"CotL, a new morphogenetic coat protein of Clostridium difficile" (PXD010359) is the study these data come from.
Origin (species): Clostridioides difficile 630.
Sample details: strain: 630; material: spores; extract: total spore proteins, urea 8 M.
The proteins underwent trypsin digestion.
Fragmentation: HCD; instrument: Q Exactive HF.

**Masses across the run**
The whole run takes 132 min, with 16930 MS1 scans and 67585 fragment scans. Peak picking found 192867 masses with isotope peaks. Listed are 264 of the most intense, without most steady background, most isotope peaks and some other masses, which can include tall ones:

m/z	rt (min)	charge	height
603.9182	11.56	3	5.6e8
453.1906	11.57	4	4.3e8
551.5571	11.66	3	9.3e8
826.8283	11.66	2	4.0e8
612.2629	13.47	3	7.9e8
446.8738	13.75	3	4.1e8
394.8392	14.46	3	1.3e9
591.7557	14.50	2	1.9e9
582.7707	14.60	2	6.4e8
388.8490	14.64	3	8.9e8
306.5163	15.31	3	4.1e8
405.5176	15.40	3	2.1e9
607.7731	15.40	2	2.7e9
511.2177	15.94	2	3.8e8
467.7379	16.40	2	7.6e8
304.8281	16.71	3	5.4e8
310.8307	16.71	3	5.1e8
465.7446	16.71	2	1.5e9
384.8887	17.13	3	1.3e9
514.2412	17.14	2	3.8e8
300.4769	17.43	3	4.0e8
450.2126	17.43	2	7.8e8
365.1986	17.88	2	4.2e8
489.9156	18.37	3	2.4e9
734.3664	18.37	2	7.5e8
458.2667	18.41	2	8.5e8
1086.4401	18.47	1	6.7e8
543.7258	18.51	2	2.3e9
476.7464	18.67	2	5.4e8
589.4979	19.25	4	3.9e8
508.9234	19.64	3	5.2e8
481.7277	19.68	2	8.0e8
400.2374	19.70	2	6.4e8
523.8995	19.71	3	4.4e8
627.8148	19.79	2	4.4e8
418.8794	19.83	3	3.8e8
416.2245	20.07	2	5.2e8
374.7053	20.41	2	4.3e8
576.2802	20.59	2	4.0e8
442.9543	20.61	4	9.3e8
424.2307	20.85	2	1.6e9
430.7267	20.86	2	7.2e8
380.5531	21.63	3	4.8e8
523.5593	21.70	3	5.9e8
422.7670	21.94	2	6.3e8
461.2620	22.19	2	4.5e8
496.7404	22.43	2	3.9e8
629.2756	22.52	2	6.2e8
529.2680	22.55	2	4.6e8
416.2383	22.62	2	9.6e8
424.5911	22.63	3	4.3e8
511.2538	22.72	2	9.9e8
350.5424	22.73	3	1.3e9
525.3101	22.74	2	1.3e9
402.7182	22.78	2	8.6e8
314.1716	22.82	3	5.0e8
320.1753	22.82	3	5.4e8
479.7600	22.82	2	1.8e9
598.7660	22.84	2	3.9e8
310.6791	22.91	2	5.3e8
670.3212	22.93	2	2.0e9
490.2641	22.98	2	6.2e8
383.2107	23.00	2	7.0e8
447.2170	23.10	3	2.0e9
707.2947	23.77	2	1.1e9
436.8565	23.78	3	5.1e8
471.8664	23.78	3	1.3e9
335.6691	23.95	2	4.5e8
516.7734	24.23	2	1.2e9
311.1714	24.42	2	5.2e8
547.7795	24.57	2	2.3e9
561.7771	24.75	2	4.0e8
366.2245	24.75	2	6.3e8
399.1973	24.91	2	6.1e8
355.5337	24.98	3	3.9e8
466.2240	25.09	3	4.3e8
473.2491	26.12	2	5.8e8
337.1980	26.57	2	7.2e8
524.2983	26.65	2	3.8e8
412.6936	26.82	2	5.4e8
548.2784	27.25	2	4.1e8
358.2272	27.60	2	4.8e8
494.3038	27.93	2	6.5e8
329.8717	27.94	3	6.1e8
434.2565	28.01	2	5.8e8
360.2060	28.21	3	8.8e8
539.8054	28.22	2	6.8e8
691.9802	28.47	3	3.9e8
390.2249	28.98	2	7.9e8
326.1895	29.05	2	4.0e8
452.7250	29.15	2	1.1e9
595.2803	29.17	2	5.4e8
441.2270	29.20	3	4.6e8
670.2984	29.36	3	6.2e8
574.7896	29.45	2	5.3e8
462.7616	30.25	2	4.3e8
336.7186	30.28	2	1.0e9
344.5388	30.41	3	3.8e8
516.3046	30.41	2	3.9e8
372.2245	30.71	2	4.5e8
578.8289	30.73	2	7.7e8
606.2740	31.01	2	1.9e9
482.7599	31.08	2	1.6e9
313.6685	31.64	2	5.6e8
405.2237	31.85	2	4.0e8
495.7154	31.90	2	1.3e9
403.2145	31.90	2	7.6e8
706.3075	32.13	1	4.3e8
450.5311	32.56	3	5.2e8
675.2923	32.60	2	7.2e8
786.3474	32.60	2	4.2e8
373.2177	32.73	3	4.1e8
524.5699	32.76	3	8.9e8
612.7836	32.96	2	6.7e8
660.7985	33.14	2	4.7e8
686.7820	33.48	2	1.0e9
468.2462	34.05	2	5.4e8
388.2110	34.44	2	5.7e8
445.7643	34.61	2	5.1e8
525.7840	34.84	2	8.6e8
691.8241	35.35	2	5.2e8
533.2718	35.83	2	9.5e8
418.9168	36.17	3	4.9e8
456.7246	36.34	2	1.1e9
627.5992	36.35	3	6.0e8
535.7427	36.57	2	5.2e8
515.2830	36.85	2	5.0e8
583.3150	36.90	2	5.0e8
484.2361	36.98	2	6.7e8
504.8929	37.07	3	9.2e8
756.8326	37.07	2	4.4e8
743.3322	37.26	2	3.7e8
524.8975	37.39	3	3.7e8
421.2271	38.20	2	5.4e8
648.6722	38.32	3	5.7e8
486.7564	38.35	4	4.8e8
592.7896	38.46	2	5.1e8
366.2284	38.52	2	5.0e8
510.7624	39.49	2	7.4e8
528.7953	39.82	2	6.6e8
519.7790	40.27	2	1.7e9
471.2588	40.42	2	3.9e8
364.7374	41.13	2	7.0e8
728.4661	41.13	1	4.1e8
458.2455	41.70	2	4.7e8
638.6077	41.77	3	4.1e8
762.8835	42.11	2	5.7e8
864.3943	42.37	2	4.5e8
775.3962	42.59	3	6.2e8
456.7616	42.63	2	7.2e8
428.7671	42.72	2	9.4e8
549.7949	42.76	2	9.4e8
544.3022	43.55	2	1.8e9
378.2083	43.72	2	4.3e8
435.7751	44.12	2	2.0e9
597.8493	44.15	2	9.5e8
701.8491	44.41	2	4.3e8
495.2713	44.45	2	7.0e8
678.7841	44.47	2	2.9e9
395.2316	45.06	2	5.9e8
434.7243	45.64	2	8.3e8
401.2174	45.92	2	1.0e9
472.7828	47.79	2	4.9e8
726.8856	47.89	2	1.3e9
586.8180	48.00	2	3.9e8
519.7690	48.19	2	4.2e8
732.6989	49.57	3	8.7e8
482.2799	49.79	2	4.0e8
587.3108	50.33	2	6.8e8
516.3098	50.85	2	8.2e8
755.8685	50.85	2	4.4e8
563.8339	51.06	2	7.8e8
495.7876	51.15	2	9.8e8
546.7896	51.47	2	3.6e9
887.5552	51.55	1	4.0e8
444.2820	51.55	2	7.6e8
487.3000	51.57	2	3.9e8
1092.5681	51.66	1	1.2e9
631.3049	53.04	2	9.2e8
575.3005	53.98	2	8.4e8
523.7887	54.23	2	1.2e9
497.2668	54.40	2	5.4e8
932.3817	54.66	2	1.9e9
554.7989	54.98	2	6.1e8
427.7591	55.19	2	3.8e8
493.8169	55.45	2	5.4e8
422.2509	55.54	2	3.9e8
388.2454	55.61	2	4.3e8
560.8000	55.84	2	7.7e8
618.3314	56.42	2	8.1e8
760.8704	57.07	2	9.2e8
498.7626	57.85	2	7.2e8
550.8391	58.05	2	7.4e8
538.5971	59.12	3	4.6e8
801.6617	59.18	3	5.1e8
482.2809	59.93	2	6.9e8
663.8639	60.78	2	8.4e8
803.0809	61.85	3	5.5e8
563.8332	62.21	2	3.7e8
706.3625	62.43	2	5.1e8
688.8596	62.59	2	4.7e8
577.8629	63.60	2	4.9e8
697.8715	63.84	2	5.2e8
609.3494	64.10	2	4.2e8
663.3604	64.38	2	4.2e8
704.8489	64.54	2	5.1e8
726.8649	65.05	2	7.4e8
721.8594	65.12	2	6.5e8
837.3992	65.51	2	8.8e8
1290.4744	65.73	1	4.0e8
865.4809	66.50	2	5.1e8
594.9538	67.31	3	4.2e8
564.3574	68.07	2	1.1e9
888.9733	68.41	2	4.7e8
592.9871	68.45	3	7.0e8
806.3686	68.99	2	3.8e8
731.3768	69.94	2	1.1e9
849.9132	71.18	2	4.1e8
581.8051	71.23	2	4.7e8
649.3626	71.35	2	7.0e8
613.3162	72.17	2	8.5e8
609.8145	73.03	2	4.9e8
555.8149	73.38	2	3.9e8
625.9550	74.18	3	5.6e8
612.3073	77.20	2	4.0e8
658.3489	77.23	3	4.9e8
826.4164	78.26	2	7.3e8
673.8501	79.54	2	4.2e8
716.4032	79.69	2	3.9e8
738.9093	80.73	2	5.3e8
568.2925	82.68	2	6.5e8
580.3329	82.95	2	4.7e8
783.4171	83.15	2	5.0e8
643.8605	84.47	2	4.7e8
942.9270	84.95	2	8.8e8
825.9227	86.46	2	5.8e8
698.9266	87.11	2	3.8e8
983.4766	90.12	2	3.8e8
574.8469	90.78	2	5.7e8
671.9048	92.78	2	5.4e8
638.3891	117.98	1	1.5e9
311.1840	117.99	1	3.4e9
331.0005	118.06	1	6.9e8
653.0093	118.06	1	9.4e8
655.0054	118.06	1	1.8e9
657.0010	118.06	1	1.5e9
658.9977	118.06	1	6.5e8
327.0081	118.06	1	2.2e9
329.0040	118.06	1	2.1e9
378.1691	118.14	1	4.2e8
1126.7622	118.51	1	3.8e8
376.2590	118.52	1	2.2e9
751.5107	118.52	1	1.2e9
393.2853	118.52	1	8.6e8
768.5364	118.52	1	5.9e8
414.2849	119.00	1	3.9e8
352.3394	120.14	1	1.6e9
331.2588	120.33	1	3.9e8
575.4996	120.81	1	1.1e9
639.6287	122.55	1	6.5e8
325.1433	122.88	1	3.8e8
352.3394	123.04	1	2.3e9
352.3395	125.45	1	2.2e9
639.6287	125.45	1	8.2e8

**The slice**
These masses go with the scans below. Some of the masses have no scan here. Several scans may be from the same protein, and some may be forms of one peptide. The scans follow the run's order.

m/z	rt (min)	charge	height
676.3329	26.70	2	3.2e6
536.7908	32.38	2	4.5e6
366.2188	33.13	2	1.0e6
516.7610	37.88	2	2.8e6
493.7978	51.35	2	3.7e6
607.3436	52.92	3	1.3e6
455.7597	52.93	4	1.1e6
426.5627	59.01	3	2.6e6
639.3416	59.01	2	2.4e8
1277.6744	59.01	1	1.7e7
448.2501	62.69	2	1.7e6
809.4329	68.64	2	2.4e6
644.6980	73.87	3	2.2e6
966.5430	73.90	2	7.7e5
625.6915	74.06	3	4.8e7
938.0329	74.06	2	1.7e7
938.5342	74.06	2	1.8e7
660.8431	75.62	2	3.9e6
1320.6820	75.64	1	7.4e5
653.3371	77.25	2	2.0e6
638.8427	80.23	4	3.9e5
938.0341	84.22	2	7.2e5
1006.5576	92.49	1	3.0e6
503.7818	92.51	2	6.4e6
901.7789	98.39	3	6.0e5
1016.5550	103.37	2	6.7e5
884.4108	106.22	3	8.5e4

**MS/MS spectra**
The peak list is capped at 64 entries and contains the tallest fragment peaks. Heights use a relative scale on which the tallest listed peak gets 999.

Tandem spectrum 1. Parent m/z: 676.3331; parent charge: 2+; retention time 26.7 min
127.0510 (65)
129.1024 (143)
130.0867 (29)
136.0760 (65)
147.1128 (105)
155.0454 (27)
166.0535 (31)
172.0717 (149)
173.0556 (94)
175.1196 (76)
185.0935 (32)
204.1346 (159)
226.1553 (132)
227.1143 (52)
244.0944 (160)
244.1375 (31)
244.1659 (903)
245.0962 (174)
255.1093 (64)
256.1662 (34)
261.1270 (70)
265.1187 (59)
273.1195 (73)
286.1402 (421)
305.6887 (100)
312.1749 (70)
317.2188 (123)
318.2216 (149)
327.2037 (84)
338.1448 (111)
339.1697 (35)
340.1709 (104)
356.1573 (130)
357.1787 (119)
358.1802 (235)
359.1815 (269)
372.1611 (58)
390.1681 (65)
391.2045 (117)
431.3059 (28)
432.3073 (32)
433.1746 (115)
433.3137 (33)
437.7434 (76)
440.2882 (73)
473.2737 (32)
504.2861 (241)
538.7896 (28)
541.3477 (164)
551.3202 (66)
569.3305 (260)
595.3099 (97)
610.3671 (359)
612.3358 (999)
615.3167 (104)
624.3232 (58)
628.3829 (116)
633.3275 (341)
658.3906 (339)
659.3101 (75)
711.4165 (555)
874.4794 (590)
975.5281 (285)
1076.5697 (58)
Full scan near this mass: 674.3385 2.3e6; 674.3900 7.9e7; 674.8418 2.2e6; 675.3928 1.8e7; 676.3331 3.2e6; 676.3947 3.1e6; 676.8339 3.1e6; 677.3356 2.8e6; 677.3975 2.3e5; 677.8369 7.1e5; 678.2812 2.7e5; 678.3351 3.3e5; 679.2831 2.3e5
Likeliest peptide: unidentified

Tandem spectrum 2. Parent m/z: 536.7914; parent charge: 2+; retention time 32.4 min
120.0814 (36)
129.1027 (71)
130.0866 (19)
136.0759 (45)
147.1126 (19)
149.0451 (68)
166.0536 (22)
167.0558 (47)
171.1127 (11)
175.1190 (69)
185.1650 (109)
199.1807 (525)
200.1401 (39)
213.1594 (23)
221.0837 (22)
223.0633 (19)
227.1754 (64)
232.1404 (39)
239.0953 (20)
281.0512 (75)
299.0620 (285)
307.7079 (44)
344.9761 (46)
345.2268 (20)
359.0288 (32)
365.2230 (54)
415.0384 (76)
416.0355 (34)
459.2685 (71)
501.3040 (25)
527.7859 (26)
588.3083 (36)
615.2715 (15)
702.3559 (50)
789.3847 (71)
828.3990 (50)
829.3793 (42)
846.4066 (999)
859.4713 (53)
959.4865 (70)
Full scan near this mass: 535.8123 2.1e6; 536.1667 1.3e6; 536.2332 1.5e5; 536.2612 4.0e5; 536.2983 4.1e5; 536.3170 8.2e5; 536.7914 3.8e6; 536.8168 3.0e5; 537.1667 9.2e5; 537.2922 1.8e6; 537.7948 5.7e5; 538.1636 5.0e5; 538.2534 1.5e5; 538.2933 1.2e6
Likeliest peptide: LIGSNENLGR - 99%
Peak assignments:
mz,ion
171.1127,int IG
175.1190,y(1)
199.1807,a(2)
227.1754,b(2)
232.1404,y(2)
345.2268,y(3)
459.2685,y(4)
527.7859,p-H2O++
588.3083,y(5)
702.3559,y(6)
789.3847,y(7)
828.3990,y(8)-H2O
829.3793,y(8)-NH3
846.4066,y(8)
959.4865,y(9)

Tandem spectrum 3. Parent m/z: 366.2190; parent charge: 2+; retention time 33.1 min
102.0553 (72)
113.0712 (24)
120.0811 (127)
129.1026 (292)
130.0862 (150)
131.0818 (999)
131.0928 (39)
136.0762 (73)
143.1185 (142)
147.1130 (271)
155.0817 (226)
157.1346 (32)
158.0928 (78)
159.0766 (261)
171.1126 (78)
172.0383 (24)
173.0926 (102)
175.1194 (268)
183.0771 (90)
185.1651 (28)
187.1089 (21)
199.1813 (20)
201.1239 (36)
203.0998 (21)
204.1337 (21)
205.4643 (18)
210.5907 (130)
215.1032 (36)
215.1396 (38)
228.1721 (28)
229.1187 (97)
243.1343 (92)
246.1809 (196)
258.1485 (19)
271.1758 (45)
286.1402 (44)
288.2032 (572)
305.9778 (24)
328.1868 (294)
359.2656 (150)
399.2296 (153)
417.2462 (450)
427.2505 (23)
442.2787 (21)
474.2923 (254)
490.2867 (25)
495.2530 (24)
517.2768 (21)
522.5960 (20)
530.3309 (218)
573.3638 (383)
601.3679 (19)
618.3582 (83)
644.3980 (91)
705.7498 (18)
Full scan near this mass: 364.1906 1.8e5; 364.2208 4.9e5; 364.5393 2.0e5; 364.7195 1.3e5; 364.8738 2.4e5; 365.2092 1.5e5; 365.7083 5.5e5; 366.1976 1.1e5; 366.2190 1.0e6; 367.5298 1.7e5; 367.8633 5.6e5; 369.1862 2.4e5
Likeliest peptide: SAVDLVK - 95%
Peak assignments:
mz,ion
129.1026,y(1)-H2O
130.0862,y(1)-NH3
131.0818,a(2)
147.1130,y(1)
159.0766,b(2)
228.1721,y(2)-H2O
246.1809,y(2)
258.1485,b(3)
286.1402,int AVD
328.1868,int VDL
359.2656,y(3)
474.2923,y(4)
573.3638,y(5)
644.3980,y(6)

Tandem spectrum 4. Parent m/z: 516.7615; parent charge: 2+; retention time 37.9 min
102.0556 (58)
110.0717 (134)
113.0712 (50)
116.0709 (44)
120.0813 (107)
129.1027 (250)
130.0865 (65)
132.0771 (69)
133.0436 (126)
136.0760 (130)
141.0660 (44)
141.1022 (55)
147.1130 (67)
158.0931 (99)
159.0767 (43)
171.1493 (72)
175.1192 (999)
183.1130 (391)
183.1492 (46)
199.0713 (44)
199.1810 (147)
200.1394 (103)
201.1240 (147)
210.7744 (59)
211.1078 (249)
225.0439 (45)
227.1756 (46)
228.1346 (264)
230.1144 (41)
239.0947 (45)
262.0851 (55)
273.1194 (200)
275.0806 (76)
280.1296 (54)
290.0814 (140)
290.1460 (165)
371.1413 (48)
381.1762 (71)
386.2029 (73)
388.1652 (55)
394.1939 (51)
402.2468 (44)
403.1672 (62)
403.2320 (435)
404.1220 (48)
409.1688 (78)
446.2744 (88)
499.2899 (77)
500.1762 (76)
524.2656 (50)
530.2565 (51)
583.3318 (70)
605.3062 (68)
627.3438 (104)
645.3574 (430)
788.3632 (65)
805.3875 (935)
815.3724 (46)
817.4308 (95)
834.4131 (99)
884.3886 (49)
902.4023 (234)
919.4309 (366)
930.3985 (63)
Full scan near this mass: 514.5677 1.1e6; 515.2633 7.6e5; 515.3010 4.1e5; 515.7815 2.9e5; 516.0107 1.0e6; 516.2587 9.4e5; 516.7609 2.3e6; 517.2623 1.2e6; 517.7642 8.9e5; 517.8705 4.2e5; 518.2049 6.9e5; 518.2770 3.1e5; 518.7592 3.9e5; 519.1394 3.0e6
Likeliest peptide: LNC[Carbamidomethyl]EIIDR - 99%
Peak assignments:
mz,ion
102.0556,immonium E
133.0436,immonium C(cam)
158.0931,y(1)-NH3
175.1192,y(1)
199.1810,int II-CO
200.1394,a(2)
211.1078,b(2)-NH3
227.1756,int II
228.1346,b(2)
262.0851,int C[Carbamidomethyl]E-CO
273.1194,y(2)-NH3
275.0806,int NC[Carbamidomethyl]
290.0814,int C[Carbamidomethyl]E
290.1460,y(2)
371.1413,b(3)-NH3
386.2029,y(3)-NH3
388.1652,b(3)
394.1939,y(6)-H2O++
403.1672,int C[Carbamidomethyl]EI
403.2320,y(3)
404.1220,int NC[Carbamidomethyl]E
499.2899,y(4)-NH3
500.1762,b(4)-NH3
627.3438,y(5)-H2O
645.3574,y(5)
788.3632,y(6)-NH3
805.3875,y(6)
902.4023,y(7)-NH3
919.4309,y(7)

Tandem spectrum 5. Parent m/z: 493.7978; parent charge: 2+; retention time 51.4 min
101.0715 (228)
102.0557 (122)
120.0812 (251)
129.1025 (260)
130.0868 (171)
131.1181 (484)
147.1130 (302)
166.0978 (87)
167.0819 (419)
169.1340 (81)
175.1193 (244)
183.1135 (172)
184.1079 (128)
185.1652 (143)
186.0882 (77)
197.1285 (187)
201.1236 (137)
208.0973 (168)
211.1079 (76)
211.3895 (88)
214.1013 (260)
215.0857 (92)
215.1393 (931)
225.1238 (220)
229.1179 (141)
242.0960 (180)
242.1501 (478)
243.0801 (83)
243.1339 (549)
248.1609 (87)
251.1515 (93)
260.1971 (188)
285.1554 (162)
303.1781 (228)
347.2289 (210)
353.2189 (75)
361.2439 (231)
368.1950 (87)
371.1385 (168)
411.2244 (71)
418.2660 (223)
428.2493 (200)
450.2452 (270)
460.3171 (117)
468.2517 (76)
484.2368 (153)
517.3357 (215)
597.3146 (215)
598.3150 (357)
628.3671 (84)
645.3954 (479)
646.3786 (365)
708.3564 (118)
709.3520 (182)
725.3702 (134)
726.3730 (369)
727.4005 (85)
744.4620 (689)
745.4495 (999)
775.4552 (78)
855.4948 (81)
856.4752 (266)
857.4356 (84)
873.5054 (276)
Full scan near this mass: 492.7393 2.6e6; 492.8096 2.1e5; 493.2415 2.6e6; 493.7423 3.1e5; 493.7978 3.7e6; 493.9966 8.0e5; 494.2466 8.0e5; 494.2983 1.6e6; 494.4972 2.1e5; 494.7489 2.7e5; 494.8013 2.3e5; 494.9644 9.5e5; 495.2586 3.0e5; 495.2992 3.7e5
Likeliest peptide: LQVEVASLK - 99%
Peak assignments:
mz,ion
101.0715,immonium Q
102.0557,immonium E
129.1025,y(1)-H2O
130.0868,y(1)-NH3
147.1130,y(1)
201.1236,y(4)-NH3++
225.1238,b(2)-NH3
242.1501,b(2)
260.1971,y(2)
347.2289,y(3)
418.2660,y(4)
428.2493,y(8)-H2O++
517.3357,y(5)
628.3671,y(6)-H2O
646.3786,y(6)
727.4005,b(7)
745.4495,y(7)
855.4948,y(8)-H2O
856.4752,y(8)-NH3
873.5054,y(8)
Probably co-isolated: QMQFFGAR [z=2] - y(1) 175.1193, y(3) 303.1781, y(4) 450.2452, y(5) 597.3146, y(6) 725.3702

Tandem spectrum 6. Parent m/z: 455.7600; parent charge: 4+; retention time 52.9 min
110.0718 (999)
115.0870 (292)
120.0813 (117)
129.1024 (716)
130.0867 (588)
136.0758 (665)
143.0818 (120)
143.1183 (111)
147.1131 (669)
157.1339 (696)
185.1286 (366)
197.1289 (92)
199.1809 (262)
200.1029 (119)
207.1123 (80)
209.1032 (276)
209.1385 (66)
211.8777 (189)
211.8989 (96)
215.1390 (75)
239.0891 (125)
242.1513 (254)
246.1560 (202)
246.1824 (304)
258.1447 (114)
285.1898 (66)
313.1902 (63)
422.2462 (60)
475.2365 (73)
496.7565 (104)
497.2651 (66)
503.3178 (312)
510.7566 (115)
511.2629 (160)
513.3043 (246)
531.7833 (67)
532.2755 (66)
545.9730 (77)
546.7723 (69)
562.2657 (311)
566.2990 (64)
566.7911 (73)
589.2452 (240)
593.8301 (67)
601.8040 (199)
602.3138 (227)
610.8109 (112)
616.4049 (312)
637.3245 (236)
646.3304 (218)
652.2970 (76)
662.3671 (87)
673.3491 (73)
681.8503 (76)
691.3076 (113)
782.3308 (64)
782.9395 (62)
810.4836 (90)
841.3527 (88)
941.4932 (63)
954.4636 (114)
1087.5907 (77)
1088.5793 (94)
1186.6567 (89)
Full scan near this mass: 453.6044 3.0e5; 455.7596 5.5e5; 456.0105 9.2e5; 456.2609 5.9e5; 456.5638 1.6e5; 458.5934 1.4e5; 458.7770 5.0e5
Likeliest peptide: IAAGLAHVNYGHISAVVK - 99%
Peak assignments:
mz,ion
110.0718,immonium H
115.0870,int AA-CO
129.1024,y(1)-H2O
130.0867,y(1)-NH3
136.0758,immonium Y
143.0818,int AA
147.1131,y(1)
157.1339,a(2)
185.1286,b(2)
200.1029,int AAG
209.1032,int AH
242.1513,int AGL
246.1824,y(2)
258.1447,int SAV
313.1902,b(4)
497.2651,b(10)-NH3++
503.3178,y(5)
545.9730,y(16)+++
593.8301,y(11)++
616.4049,y(6)
662.3671,y(12)++
782.9395,y(15)++
810.4836,y(8)
1087.5907,y(10)
1186.6567,y(11)

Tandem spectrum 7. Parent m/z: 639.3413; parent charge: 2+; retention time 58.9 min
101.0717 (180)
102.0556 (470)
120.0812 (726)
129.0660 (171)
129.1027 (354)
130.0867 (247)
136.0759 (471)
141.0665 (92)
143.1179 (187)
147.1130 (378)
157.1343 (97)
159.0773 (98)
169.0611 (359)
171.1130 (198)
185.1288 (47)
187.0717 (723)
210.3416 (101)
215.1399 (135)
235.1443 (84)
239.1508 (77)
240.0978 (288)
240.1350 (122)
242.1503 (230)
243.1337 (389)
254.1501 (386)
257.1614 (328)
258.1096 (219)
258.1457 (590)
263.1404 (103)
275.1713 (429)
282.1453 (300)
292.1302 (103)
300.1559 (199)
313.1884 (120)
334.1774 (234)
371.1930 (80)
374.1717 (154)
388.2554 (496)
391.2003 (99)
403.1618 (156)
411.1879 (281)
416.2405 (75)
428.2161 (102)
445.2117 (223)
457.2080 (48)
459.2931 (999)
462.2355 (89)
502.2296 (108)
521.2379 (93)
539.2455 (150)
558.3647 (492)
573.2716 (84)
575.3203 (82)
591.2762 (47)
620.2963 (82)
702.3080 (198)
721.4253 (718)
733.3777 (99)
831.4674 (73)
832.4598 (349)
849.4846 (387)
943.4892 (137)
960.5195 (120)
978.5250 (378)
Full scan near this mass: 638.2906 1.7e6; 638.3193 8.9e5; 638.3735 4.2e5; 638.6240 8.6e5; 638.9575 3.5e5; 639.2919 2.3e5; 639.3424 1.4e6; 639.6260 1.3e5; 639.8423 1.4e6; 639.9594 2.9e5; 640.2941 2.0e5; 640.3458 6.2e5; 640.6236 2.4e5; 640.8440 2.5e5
Likeliest peptide: EGLEQYVALQK - 99%
Peak assignments:
mz,ion
101.0717,immonium Q
102.0556,a(1)
129.1027,y(1)-H2O
130.0867,y(1)-NH3
136.0759,immonium Y
143.1179,int GL-CO
147.1130,y(1)
157.1343,int AL-CO
159.0773,a(2)
169.0611,b(2)-H2O
171.1130,int GL
185.1288,int AL
187.0717,b(2)
215.1399,int LE-CO
235.1443,int YV-CO
240.0978,int EQ-H2O
242.1503,int LQ
243.1337,int LE
257.1614,y(2)-H2O
258.1096,int EQ
258.1457,y(2)-NH3
263.1404,int YV
275.1713,y(2)
282.1453,b(3)-H2O
292.1302,int QY
300.1559,b(3)
313.1884,int ALQ
334.1774,int YVA
371.1930,int LEQ
388.2554,y(3)
391.2003,int QYV
411.1879,b(4)-H2O
428.2161,int GLEQ
459.2931,y(4)
462.2355,int QYVA
539.2455,b(5)-H2O
558.3647,y(5)
702.3080,b(6)-H2O
721.4253,y(6)
832.4598,y(7)-NH3
849.4846,y(7)
960.5195,y(8)-H2O
978.5250,y(8)

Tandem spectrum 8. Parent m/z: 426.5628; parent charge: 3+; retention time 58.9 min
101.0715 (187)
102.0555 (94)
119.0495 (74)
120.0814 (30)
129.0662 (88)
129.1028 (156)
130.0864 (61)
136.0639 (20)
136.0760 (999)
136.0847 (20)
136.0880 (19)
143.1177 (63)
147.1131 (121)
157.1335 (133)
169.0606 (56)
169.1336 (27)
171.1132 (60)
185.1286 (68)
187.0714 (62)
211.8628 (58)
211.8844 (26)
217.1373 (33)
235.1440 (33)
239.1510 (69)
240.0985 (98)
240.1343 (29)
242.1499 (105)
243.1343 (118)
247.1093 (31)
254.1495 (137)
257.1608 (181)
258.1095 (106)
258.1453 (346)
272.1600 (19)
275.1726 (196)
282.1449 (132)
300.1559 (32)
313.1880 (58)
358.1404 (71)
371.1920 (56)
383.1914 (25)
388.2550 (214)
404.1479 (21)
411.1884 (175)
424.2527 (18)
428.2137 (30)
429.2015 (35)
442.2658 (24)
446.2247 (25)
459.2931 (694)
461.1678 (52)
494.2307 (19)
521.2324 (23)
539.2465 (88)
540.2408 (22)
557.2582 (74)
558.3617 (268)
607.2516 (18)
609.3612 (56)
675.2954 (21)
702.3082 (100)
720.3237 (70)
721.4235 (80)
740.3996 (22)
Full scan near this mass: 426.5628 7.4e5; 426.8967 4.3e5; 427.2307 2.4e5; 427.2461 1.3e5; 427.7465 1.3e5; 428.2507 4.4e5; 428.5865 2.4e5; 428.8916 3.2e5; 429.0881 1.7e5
Same neutral mass as scan 7, at another charge and at about the same time. The peaks in common include scan 7's b(2), b(3), y(1), y(2), y(3), y(4), y(5) and y(6).
Likeliest peptide: EGLEQYVALQK - 99%
Peak assignments:
mz,ion
101.0715,immonium Q
102.0555,a(1)
129.1028,y(1)-H2O
130.0864,y(1)-NH3
136.0760,immonium Y
143.1177,int GL-CO
147.1131,y(1)
157.1335,int AL-CO
169.0606,b(2)-H2O
171.1132,int GL
185.1286,int AL
187.0714,b(2)
240.0985,int EQ-H2O
242.1499,int LQ
243.1343,int LE
257.1608,y(2)-H2O
258.1095,int EQ
258.1453,y(2)-NH3
272.1600,a(3)
275.1726,y(2)
282.1449,b(3)-H2O
300.1559,b(3)
313.1880,int ALQ
371.1920,int LEQ
388.2550,y(3)
411.1884,b(4)-H2O
428.2137,int GLEQ
429.2015,b(4)
442.2658,y(4)-NH3
459.2931,y(4)
539.2465,b(5)-H2O
557.2582,b(5)
558.3617,y(5)
702.3082,b(6)-H2O
720.3237,b(6)
721.4235,y(6)

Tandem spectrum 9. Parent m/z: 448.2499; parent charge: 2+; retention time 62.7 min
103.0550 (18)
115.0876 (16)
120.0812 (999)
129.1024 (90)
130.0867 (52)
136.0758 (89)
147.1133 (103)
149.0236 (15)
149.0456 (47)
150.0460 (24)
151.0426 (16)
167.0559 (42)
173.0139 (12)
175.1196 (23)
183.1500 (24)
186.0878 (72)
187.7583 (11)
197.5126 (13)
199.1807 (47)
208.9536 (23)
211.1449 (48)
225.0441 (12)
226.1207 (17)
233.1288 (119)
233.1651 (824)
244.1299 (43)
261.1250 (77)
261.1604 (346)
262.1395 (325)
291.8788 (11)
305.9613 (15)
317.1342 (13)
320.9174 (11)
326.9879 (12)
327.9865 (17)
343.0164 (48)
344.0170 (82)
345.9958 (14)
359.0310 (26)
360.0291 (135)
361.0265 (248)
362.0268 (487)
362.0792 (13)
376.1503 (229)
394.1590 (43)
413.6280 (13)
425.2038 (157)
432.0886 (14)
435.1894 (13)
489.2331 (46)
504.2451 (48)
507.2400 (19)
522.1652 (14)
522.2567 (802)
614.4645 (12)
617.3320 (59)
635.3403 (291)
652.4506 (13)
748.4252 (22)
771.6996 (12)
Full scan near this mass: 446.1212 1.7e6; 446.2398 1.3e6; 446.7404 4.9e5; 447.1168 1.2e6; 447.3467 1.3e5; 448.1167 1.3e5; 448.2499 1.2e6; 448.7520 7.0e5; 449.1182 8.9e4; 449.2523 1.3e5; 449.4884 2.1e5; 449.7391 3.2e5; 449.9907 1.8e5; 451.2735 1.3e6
Likeliest peptide: FLIPYDK - 99%
Peak assignments:
mz,ion
120.0812,immonium F
129.1024,y(1)-H2O
130.0867,y(1)-NH3
136.0758,immonium Y
147.1133,y(1)
183.1500,int IP-CO
211.1449,int IP
233.1288,int PY-CO
233.1651,a(2)
244.1299,y(2)-H2O
261.1250,int PY
261.1604,b(2)
262.1395,y(2)
376.1503,int PYD
425.2038,y(3)
489.2331,int IPYD
504.2451,y(4)-H2O
522.2567,y(4)
617.3320,y(5)-H2O
635.3403,y(5)
748.4252,y(6)

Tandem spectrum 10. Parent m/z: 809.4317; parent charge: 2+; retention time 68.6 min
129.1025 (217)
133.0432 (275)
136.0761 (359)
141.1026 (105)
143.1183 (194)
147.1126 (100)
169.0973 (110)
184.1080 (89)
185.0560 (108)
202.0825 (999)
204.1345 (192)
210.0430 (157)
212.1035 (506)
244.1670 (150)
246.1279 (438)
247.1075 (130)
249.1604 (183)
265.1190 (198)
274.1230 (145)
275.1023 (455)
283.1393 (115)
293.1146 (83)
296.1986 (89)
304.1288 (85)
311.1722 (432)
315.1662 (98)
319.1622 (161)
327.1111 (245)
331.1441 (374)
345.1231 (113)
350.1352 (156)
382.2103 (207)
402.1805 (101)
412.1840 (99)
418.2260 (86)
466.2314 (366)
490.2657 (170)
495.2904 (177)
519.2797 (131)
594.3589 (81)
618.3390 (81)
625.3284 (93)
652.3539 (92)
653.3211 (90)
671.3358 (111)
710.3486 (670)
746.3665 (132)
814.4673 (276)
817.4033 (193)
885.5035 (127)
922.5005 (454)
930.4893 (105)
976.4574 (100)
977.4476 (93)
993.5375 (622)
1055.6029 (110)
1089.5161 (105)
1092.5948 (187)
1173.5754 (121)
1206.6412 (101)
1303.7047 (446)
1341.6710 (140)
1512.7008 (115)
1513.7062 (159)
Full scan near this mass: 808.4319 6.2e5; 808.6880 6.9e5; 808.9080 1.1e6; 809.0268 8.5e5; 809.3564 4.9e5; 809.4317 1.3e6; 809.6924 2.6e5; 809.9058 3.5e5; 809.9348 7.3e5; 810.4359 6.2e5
Likeliest peptide: SNLPNVALVGYTNAGK - 99%
Peak assignments:
mz,ion
129.1025,y(1)-H2O
136.0761,immonium Y
147.1126,y(1)
185.0560,b(2)-NH3
202.0825,b(2)
204.1345,y(2)
311.1722,int PNV
315.1662,b(3)
382.2103,int PNVA
490.2657,y(5)
495.2904,int PNVAL
594.3589,int PNVALV
625.3284,b(6)
652.3539,y(13)++
653.3211,y(6)
710.3486,y(7)
922.5005,y(9)
993.5375,y(10)
1092.5948,y(11)
1206.6412,y(12)
1303.7047,y(13)

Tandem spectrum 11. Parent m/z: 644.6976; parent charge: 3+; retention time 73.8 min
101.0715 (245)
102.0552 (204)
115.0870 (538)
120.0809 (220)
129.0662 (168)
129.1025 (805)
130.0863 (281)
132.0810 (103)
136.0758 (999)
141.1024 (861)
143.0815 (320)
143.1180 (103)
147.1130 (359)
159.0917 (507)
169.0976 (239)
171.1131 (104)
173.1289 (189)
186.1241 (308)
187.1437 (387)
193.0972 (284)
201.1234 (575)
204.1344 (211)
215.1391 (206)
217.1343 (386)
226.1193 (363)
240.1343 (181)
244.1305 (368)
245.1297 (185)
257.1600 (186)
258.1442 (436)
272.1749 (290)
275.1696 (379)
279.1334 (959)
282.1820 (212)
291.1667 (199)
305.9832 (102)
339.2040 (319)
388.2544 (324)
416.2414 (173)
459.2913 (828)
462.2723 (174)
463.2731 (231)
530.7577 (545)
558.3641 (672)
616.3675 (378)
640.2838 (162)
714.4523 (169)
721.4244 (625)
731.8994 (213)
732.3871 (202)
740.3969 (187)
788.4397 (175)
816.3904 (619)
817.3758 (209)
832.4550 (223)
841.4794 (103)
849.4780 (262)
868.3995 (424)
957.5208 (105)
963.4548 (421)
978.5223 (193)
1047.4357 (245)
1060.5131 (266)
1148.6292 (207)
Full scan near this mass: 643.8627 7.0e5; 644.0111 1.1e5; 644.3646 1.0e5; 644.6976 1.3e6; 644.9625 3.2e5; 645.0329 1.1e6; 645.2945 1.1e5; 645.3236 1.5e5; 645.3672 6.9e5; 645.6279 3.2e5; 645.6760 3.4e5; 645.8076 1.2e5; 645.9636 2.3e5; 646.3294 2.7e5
Against scan 7, the neutral mass is about 654.40 Da heavier. Recurring here: that scan's y(1), y(2), y(3), y(4), y(5), y(6), y(7) and y(8). Shifted by that mass: that scan's b(2) to 841.4794 (b(8) here).
Likeliest peptide: AATLLK[Carbamidomethyl]EGLEQYVALQK - 60%; or AATLLKE[Carbamidomethyl]GLEQYVALQK - 15%
The peaks do not settle the modification site.
Peak assignments (best match):
mz,ion
101.0715,immonium Q
102.0552,immonium E
115.0870,a(2)
129.1025,y(1)-H2O
130.0863,y(1)-NH3
136.0758,immonium Y
143.0815,b(2)
147.1130,y(1)
226.1193,b(3)-H2O
244.1305,b(3)
257.1600,y(2)-H2O
258.1442,y(2)-NH3
275.1696,y(2)
339.2040,b(4)-H2O
388.2544,y(3)
459.2913,y(4)
558.3641,y(5)
721.4244,y(6)
731.8994,y(12)++
788.4397,y(13)++
832.4550,y(7)-NH3
841.4794,b(8)
849.4780,y(7)
978.5223,y(8)
1148.6292,y(10)

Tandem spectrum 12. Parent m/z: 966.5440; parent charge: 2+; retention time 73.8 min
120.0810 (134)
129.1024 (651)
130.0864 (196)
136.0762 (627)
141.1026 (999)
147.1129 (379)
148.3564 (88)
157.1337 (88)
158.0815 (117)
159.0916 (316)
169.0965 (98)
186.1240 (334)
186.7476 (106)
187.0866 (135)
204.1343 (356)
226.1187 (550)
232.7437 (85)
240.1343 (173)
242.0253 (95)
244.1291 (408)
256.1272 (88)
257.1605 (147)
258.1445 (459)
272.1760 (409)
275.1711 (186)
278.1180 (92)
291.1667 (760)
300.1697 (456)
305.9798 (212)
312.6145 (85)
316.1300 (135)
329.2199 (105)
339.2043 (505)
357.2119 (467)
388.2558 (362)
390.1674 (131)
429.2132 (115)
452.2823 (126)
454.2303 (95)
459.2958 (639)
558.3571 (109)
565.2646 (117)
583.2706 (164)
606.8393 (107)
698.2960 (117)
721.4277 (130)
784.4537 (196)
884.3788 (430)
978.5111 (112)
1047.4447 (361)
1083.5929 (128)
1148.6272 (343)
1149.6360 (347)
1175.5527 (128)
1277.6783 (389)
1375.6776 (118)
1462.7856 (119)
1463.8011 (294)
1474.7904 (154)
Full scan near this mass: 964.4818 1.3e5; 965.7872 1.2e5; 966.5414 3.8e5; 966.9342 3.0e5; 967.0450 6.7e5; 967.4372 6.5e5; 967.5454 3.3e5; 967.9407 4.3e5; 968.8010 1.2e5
Against scan 7, the neutral mass is about 654.41 Da heavier. The peaks in common include scan 7's y(1), y(2), y(3), y(4), y(5), y(6) and y(8).
Likeliest peptide: AATLLK[Carbamidomethyl]EGLEQYVALQK - 75%
Peak assignments:
mz,ion
129.1024,y(1)-H2O
130.0864,y(1)-NH3
136.0762,immonium Y
147.1129,y(1)
226.1187,b(3)-H2O
244.1291,b(3)
257.1605,y(2)-H2O
258.1445,y(2)-NH3
275.1711,y(2)
329.2199,a(4)
339.2043,b(4)-H2O
357.2119,b(4)
388.2558,y(3)
452.2823,b(5)-H2O
459.2958,y(4)
558.3571,y(5)
721.4277,y(6)
784.4537,b(7)
978.5111,y(8)
1083.5929,b(10)
1148.6272,y(10)
1149.6360,y(10) isotope
1277.6783,y(11)
1462.7856,y(12)

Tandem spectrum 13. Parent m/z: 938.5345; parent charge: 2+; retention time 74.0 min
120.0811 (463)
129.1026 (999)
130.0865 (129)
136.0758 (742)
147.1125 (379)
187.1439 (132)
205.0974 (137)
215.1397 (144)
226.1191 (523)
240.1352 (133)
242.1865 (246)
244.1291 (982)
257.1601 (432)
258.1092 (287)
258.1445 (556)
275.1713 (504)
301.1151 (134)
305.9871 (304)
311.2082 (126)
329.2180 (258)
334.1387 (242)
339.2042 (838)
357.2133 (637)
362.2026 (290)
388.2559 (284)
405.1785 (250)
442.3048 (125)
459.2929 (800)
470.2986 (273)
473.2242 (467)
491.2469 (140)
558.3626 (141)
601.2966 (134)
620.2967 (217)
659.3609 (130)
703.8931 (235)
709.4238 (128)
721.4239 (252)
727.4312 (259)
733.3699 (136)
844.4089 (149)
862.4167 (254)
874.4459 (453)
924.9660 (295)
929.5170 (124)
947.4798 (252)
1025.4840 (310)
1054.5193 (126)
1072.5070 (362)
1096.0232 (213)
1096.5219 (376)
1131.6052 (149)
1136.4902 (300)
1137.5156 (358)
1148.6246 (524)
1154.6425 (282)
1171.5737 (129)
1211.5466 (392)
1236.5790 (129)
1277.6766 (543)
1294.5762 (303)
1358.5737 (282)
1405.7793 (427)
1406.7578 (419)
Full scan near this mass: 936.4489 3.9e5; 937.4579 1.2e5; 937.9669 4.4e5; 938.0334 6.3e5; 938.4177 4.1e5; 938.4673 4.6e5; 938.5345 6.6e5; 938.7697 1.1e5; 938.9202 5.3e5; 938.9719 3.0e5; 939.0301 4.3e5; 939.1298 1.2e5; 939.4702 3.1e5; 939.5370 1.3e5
Likeliest peptide: AATLLKEGLEQYVALQK at M+1 - 99%
Peak assignments:
mz,ion
129.1026,y(1)-H2O
130.0865,y(1)-NH3
136.0758,immonium Y
147.1125,y(1)
187.1439,int TL-CO
215.1397,int TL
226.1191,b(3)-H2O
242.1865,int LK
244.1291,b(3)
257.1601,y(2)-H2O
258.1092,int EQ
258.1445,y(2)-NH3
275.1713,y(2)
329.2180,a(4)
339.2042,b(4)-H2O
357.2133,b(4)
388.2559,y(3)
442.3048,a(5)
459.2929,y(4)
470.2986,b(5)
558.3626,y(5)
659.3609,b(12)++
709.4238,b(7)-H2O
721.4239,y(6)
727.4312,b(7)
929.5170,p-NH3++
1131.6052,y(10)-NH3
1148.6246,y(10)
1154.6425,b(11)
1277.6766,y(11)
1405.7793,y(12)

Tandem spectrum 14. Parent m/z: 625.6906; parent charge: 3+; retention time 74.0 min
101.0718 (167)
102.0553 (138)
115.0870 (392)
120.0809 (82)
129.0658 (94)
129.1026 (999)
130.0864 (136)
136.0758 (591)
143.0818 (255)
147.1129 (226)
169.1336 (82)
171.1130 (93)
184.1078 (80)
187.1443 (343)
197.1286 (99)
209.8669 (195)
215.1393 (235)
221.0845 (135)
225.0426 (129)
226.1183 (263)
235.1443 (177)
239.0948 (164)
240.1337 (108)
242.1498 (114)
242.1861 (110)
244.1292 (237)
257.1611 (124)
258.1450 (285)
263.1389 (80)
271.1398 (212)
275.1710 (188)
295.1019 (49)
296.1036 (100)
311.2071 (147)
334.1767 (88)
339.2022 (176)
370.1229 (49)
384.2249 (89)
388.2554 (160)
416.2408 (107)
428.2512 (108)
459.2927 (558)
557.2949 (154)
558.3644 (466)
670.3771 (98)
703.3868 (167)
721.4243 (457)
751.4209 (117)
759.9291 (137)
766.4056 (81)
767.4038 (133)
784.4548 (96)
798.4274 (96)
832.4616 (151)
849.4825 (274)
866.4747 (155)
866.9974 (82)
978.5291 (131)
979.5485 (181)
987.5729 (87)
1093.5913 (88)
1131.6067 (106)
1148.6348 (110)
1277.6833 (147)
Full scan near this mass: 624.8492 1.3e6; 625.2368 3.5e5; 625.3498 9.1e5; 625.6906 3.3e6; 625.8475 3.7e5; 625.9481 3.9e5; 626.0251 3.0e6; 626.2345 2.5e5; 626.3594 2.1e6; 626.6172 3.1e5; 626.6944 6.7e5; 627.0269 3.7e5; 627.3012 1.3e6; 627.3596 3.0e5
Relative to scan 7, the neutral mass is about 597.38 Da heavier. Recurring here: that scan's y(1), y(2), y(3), y(4), y(5), y(6), y(7) and y(8). Shifted by that mass: that scan's b(2) to 784.4548 (b(8) here).
Likeliest peptide: AATLLKEGLEQYVALQK - 99%
Peak assignments:
mz,ion
101.0718,immonium Q
102.0553,immonium E
115.0870,a(2)
129.1026,y(1)-H2O
130.0864,y(1)-NH3
136.0758,immonium Y
143.0818,b(2)
147.1129,y(1)
171.1130,int GL
187.1443,int TL-CO
197.1286,int TL-H2O
215.1393,int TL
226.1183,b(3)-H2O
235.1443,int YV-CO
242.1498,int LQ
242.1861,int LK
244.1292,b(3)
257.1611,y(2)-H2O
258.1450,y(2)-NH3
263.1389,int YV
275.1710,y(2)
334.1767,int YVA
339.2022,b(4)-H2O
388.2554,y(3)
428.2512,int LKEG
459.2927,y(4)
558.3644,y(5)
703.3868,y(12)++
721.4243,y(6)
751.4209,y(13)-NH3++
759.9291,y(13)++
784.4548,b(8)
832.4616,y(7)-NH3
849.4825,y(7)
866.9974,y(15)++
978.5291,y(8)
1131.6067,y(10)-NH3
1148.6348,y(10)
1277.6833,y(11)

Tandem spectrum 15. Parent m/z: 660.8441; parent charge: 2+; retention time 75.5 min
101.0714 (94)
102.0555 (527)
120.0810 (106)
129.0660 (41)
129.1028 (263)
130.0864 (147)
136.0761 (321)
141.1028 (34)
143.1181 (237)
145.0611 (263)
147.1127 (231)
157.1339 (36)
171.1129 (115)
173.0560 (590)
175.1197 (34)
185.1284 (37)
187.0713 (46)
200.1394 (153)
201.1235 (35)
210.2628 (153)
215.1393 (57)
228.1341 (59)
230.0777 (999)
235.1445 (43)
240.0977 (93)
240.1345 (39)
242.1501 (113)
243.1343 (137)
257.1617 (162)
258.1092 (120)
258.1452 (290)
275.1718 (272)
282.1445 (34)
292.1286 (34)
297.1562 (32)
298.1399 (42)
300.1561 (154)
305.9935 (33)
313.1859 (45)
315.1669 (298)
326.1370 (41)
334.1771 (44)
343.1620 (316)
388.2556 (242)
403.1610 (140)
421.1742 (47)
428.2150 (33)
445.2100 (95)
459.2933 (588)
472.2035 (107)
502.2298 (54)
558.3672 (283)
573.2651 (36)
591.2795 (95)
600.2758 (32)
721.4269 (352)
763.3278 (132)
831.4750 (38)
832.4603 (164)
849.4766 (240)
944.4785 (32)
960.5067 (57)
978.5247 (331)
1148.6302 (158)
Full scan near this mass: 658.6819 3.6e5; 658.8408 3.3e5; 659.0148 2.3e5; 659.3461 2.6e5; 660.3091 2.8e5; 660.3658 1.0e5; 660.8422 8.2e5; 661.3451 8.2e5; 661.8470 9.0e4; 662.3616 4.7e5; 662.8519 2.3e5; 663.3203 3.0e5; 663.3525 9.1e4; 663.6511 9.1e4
Against scan 7, this peptide measures about 43.01 Da heavier. Shared peaks include that scan's y(1), y(2), y(3), y(4), y(5), y(6), y(7) and y(8). Moved by the same mass: that scan's b(2) to 230.0777, b(3) to 343.1620.
Likeliest peptide: [Carbamyl]-EGLEQYVALQK - 90%
Peak assignments:
mz,ion
101.0714,immonium Q
102.0555,immonium E
129.1028,y(1)-H2O
130.0864,y(1)-NH3
136.0761,immonium Y
143.1181,int GL-CO
145.0611,a(1)
147.1127,y(1)
157.1339,int AL-CO
171.1129,int GL
173.0560,b(1)
185.1284,int AL
215.1393,int LE-CO
230.0777,b(2)
240.0977,int EQ-H2O
242.1501,int LQ
243.1343,int LE
257.1617,y(2)-H2O
258.1092,int EQ
258.1452,y(2)-NH3
275.1718,y(2)
282.1445,int GLE-H2O
292.1286,int QY
300.1561,int GLE
313.1859,int ALQ
315.1669,a(3)
334.1771,int YVA
343.1620,b(3)
388.2556,y(3)
403.1610,int EQY-H2O
421.1742,int EQY
428.2150,int GLEQ
459.2933,y(4)
472.2035,b(4)
558.3672,y(5)
721.4269,y(6)
763.3278,b(6)
832.4603,y(7)-NH3
849.4766,y(7)
960.5067,y(8)-H2O
978.5247,y(8)
1148.6302,y(10)

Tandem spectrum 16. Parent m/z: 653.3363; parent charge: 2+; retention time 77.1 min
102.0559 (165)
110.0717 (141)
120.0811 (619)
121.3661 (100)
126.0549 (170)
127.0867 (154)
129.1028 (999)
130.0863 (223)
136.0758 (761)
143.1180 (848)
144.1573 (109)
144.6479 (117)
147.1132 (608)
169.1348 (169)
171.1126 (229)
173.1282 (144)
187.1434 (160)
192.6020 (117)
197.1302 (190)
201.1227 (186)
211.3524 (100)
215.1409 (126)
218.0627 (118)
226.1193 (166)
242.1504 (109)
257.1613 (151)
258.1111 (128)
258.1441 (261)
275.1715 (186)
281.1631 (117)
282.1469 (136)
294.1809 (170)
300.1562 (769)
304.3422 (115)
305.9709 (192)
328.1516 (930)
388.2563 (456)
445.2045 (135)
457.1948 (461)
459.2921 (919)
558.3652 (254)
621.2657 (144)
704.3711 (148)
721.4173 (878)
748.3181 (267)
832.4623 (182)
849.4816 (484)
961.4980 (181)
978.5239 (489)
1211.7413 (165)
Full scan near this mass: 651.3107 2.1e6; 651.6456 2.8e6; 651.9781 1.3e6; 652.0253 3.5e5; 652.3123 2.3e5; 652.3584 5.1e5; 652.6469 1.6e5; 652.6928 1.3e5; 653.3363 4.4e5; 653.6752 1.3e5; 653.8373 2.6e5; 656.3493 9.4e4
Relative to scan 7, this peptide measures about 27.99 Da heavier. The peaks in common include scan 7's y(1), y(2), y(3), y(4), y(5), y(6), y(7) and y(8). Shifted by that mass: that scan's b(3) to 328.1516.
Likeliest peptide: [Formyl]-EGLEQYVALQK - 90%
Peak assignments:
mz,ion
102.0559,immonium E
129.1028,y(1)-H2O
130.0863,y(1)-NH3
136.0758,immonium Y
143.1180,int GL-CO
147.1132,y(1)
171.1126,int GL
242.1504,int LQ
257.1613,y(2)-H2O
258.1111,int EQ
258.1441,y(2)-NH3
275.1715,y(2)
300.1562,a(3)
328.1516,b(3)
388.2563,y(3)
457.1948,b(4)
459.2921,y(4)
558.3652,y(5)
721.4173,y(6)
748.3181,b(6)
832.4623,y(7)-NH3
849.4816,y(7)
961.4980,y(8)-NH3
978.5239,y(8)

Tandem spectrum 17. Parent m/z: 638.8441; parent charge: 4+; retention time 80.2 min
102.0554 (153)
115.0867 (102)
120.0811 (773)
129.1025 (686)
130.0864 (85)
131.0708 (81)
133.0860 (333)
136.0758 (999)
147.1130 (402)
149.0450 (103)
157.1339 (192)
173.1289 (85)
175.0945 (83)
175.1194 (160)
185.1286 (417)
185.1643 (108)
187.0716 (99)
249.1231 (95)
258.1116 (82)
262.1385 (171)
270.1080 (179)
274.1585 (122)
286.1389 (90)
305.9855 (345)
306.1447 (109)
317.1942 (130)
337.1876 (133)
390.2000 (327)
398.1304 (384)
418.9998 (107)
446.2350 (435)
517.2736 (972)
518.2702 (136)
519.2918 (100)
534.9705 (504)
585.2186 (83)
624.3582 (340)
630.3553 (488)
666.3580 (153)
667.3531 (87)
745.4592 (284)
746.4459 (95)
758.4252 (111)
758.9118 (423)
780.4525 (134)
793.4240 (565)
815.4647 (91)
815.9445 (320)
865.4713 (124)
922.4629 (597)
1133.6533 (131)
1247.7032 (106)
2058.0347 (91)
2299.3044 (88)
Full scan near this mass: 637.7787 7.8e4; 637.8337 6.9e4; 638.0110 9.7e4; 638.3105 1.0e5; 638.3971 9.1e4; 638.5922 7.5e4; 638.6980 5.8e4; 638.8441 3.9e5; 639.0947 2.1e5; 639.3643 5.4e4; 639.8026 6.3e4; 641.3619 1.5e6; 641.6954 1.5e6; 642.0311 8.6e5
Likeliest peptide: no peptide assigned

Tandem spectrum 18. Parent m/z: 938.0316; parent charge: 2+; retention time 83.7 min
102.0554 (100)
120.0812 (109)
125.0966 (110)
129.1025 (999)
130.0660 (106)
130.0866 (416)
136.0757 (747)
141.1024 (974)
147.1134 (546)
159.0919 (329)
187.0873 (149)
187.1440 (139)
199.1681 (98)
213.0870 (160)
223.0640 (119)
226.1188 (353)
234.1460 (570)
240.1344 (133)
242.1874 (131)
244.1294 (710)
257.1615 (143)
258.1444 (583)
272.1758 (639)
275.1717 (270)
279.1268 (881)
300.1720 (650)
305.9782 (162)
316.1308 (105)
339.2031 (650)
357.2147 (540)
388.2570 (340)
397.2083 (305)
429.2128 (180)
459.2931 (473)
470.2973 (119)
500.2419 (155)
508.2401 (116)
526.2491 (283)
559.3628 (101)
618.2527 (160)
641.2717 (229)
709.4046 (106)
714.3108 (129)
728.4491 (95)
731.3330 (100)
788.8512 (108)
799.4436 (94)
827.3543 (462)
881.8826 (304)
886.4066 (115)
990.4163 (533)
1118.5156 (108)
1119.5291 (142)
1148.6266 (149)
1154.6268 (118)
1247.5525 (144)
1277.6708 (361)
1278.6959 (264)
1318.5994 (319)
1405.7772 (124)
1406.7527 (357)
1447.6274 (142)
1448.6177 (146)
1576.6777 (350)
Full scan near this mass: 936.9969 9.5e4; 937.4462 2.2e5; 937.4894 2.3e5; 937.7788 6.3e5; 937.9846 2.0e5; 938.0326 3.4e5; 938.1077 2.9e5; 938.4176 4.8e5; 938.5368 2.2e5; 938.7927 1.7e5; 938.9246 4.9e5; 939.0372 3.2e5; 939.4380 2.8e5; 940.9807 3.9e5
The same neutral mass as scan 14, in a different charge state, but 10 min later. Recurring here: that scan's b(3), y(1), y(2), y(3), y(4), y(10) and y(11).
Likeliest peptide: AATLLKEGLEQYVALQK - 99%
Peak assignments:
mz,ion
102.0554,immonium E
129.1025,y(1)-H2O
130.0866,y(1)-NH3
136.0757,immonium Y
147.1134,y(1)
226.1188,b(3)-H2O
244.1294,b(3)
257.1615,y(2)-H2O
258.1444,y(2)-NH3
275.1717,y(2)
339.2031,b(4)-H2O
357.2147,b(4)
388.2570,y(3)
459.2931,y(4)
470.2973,b(5)
1148.6266,y(10)
1154.6268,b(11)
1277.6708,y(11)
1405.7772,y(12)
Probably co-isolated: LWEEAEKYWDEYSK [z=2] - y(2) 234.1460, b(2) 300.1720, y(3) 397.2083, b(3) 429.2128, y(4) 526.2491, y(6) 827.3543, y(7) 990.4163, y(8) 1118.5156, y(9) 1247.5525, y(10) 1318.5994, y(12) 1576.6777

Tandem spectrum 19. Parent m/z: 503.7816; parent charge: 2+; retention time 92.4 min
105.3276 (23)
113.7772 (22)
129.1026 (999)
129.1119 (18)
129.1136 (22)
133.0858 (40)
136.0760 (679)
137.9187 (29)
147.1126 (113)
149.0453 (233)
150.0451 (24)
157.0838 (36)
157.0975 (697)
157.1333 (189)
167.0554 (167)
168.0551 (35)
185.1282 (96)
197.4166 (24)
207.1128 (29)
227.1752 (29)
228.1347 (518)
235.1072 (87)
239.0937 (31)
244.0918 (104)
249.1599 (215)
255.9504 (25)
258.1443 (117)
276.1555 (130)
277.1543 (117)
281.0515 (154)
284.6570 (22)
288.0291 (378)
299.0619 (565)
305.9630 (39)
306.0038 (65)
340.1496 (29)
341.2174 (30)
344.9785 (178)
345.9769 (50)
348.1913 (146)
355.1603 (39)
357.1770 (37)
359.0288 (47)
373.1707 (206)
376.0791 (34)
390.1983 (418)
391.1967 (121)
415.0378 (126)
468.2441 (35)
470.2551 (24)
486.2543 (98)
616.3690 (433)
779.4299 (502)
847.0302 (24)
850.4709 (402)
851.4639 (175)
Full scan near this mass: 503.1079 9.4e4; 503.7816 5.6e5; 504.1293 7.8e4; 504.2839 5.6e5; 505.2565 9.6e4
Likeliest peptide: [Carbamyl]-LAYILNEK - 90%
Peak assignments:
mz,ion
129.1026,a(1)
136.0760,immonium Y
147.1126,y(1)
157.0975,b(1)
207.1128,int AY-CO
227.1752,int IL
228.1347,b(2)
235.1072,int AY
244.0918,int NE
249.1599,int YI-CO
258.1443,y(2)-H2O
276.1555,y(2)
277.1543,int YI
341.2174,int ILN
348.1913,int AYI
357.1770,int LNE
373.1707,y(3)-NH3
390.1983,y(3)
391.1967,b(3)
486.2543,y(4)-NH3
616.3690,y(5)
779.4299,y(6)
850.4709,y(7)

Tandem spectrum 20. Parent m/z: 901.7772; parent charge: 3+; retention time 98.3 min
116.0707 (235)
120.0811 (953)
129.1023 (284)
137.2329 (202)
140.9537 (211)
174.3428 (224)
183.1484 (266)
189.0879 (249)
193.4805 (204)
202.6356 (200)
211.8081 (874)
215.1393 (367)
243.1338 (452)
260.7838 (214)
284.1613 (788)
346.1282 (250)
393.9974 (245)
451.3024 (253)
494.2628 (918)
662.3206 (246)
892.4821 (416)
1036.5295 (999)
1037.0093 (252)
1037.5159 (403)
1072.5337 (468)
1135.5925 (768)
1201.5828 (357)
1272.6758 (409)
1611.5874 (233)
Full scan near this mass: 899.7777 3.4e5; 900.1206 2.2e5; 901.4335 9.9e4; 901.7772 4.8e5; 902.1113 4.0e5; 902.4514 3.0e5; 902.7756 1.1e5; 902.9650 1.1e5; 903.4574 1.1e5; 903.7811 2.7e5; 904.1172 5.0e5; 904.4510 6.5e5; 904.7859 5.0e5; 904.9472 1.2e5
Likeliest peptide: STLEEAC[Carbamidomethyl]EADVLLHVIDISNPSYK - 90%
Peak assignments:
mz,ion
129.1023,y(1)-H2O
189.0879,b(2)
215.1393,int TL
243.1338,int LE
284.1613,b(3)-H2O
494.2628,y(4)
892.4821,y(16)++
1036.5295,y(9)
1037.0093,y(18)++
1037.5159,y(18)++ isotope
1072.5337,y(19)++
1135.5925,y(10)
1201.5828,y(21)++
1272.6758,y(11)

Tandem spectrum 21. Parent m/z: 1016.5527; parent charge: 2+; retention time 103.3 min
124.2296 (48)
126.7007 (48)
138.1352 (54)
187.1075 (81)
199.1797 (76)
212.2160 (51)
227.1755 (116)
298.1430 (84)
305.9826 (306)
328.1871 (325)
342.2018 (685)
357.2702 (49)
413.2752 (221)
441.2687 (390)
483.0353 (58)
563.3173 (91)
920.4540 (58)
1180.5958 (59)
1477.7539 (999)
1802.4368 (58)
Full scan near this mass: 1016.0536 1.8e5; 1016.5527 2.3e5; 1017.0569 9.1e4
Likeliest peptide: unidentified

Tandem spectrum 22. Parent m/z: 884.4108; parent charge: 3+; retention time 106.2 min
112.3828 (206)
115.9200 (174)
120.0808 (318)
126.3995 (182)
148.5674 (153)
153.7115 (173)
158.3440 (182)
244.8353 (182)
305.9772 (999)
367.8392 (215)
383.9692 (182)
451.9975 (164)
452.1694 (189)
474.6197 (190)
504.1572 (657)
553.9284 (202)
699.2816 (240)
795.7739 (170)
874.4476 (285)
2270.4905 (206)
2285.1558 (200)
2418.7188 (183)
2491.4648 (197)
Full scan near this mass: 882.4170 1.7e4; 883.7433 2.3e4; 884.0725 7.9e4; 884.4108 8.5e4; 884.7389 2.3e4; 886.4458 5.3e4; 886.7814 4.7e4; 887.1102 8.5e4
Likeliest peptide: none found

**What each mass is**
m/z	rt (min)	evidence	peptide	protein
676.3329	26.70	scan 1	unknown	-
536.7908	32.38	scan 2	LIGSNENLGR	hflX
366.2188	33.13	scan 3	SAVDLVK	Pentose-5-phosphate 3-epimerase (Q184U7)
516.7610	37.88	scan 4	LNC[Carbamidomethyl]EIIDR	hflX
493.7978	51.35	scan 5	LQVEVASLK	hflX
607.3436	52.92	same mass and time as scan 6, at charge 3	IAAGLAHVNYGHISAVVK	Pentose-5-phosphate 3-epimerase (Q184U7)
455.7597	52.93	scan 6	IAAGLAHVNYGHISAVVK	Pentose-5-phosphate 3-epimerase (Q184U7)
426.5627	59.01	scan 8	EGLEQYVALQK	aspB
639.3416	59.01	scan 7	EGLEQYVALQK	aspB
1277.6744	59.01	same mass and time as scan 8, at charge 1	EGLEQYVALQK	aspB
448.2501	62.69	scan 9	FLIPYDK	hflX
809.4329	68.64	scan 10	SNLPNVALVGYTNAGK	hflX
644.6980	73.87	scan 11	AATLLK[Carbamidomethyl]EGLEQYVALQK (uncertain)	aspB, if the peptide is right
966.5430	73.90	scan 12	AATLLK[Carbamidomethyl]EGLEQYVALQK (uncertain)	aspB, if the peptide is right
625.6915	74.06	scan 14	AATLLKEGLEQYVALQK	aspB
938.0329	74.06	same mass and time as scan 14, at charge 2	AATLLKEGLEQYVALQK	aspB
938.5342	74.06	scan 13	AATLLKEGLEQYVALQK at M+1	aspB
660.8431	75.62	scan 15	[Carbamyl]-EGLEQYVALQK	aspB
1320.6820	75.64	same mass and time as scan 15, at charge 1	[Carbamyl]-EGLEQYVALQK	aspB
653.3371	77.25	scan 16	[Formyl]-EGLEQYVALQK	aspB
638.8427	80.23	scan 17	unknown	-
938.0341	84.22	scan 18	AATLLKEGLEQYVALQK	aspB
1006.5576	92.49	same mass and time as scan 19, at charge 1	[Carbamyl]-LAYILNEK	aspB
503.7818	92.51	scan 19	[Carbamyl]-LAYILNEK	aspB
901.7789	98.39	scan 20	STLEEAC[Carbamidomethyl]EADVLLHVIDISNPSYK	hflX
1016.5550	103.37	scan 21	unknown	-
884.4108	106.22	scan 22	unknown	-

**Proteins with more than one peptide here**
- Scans 2, 4, 5, 9, 10 and 20: 6 peptides of GTPase HflX (hflX, Q185Z9). These scans cover residues 94-101, 120-128, 134-143, 195-210, 276-299 and 376-382 of its 425 residues.
- Scans 3 and 6: 2 peptides of Pentose-5-phosphate 3-epimerase (CD630_31090, Q184U7). These scans cover residues 6-23 and 161-167 of its 238 residues.
- Scans 7, 8, 13, 14, 15, 16, 18 and 19: 3 peptides of Aminotransferase (aspB, Q18BK6). These scans cover residues 370-377 and 382-398 of its 398 residues. Scans 11 and 12 may belong here too.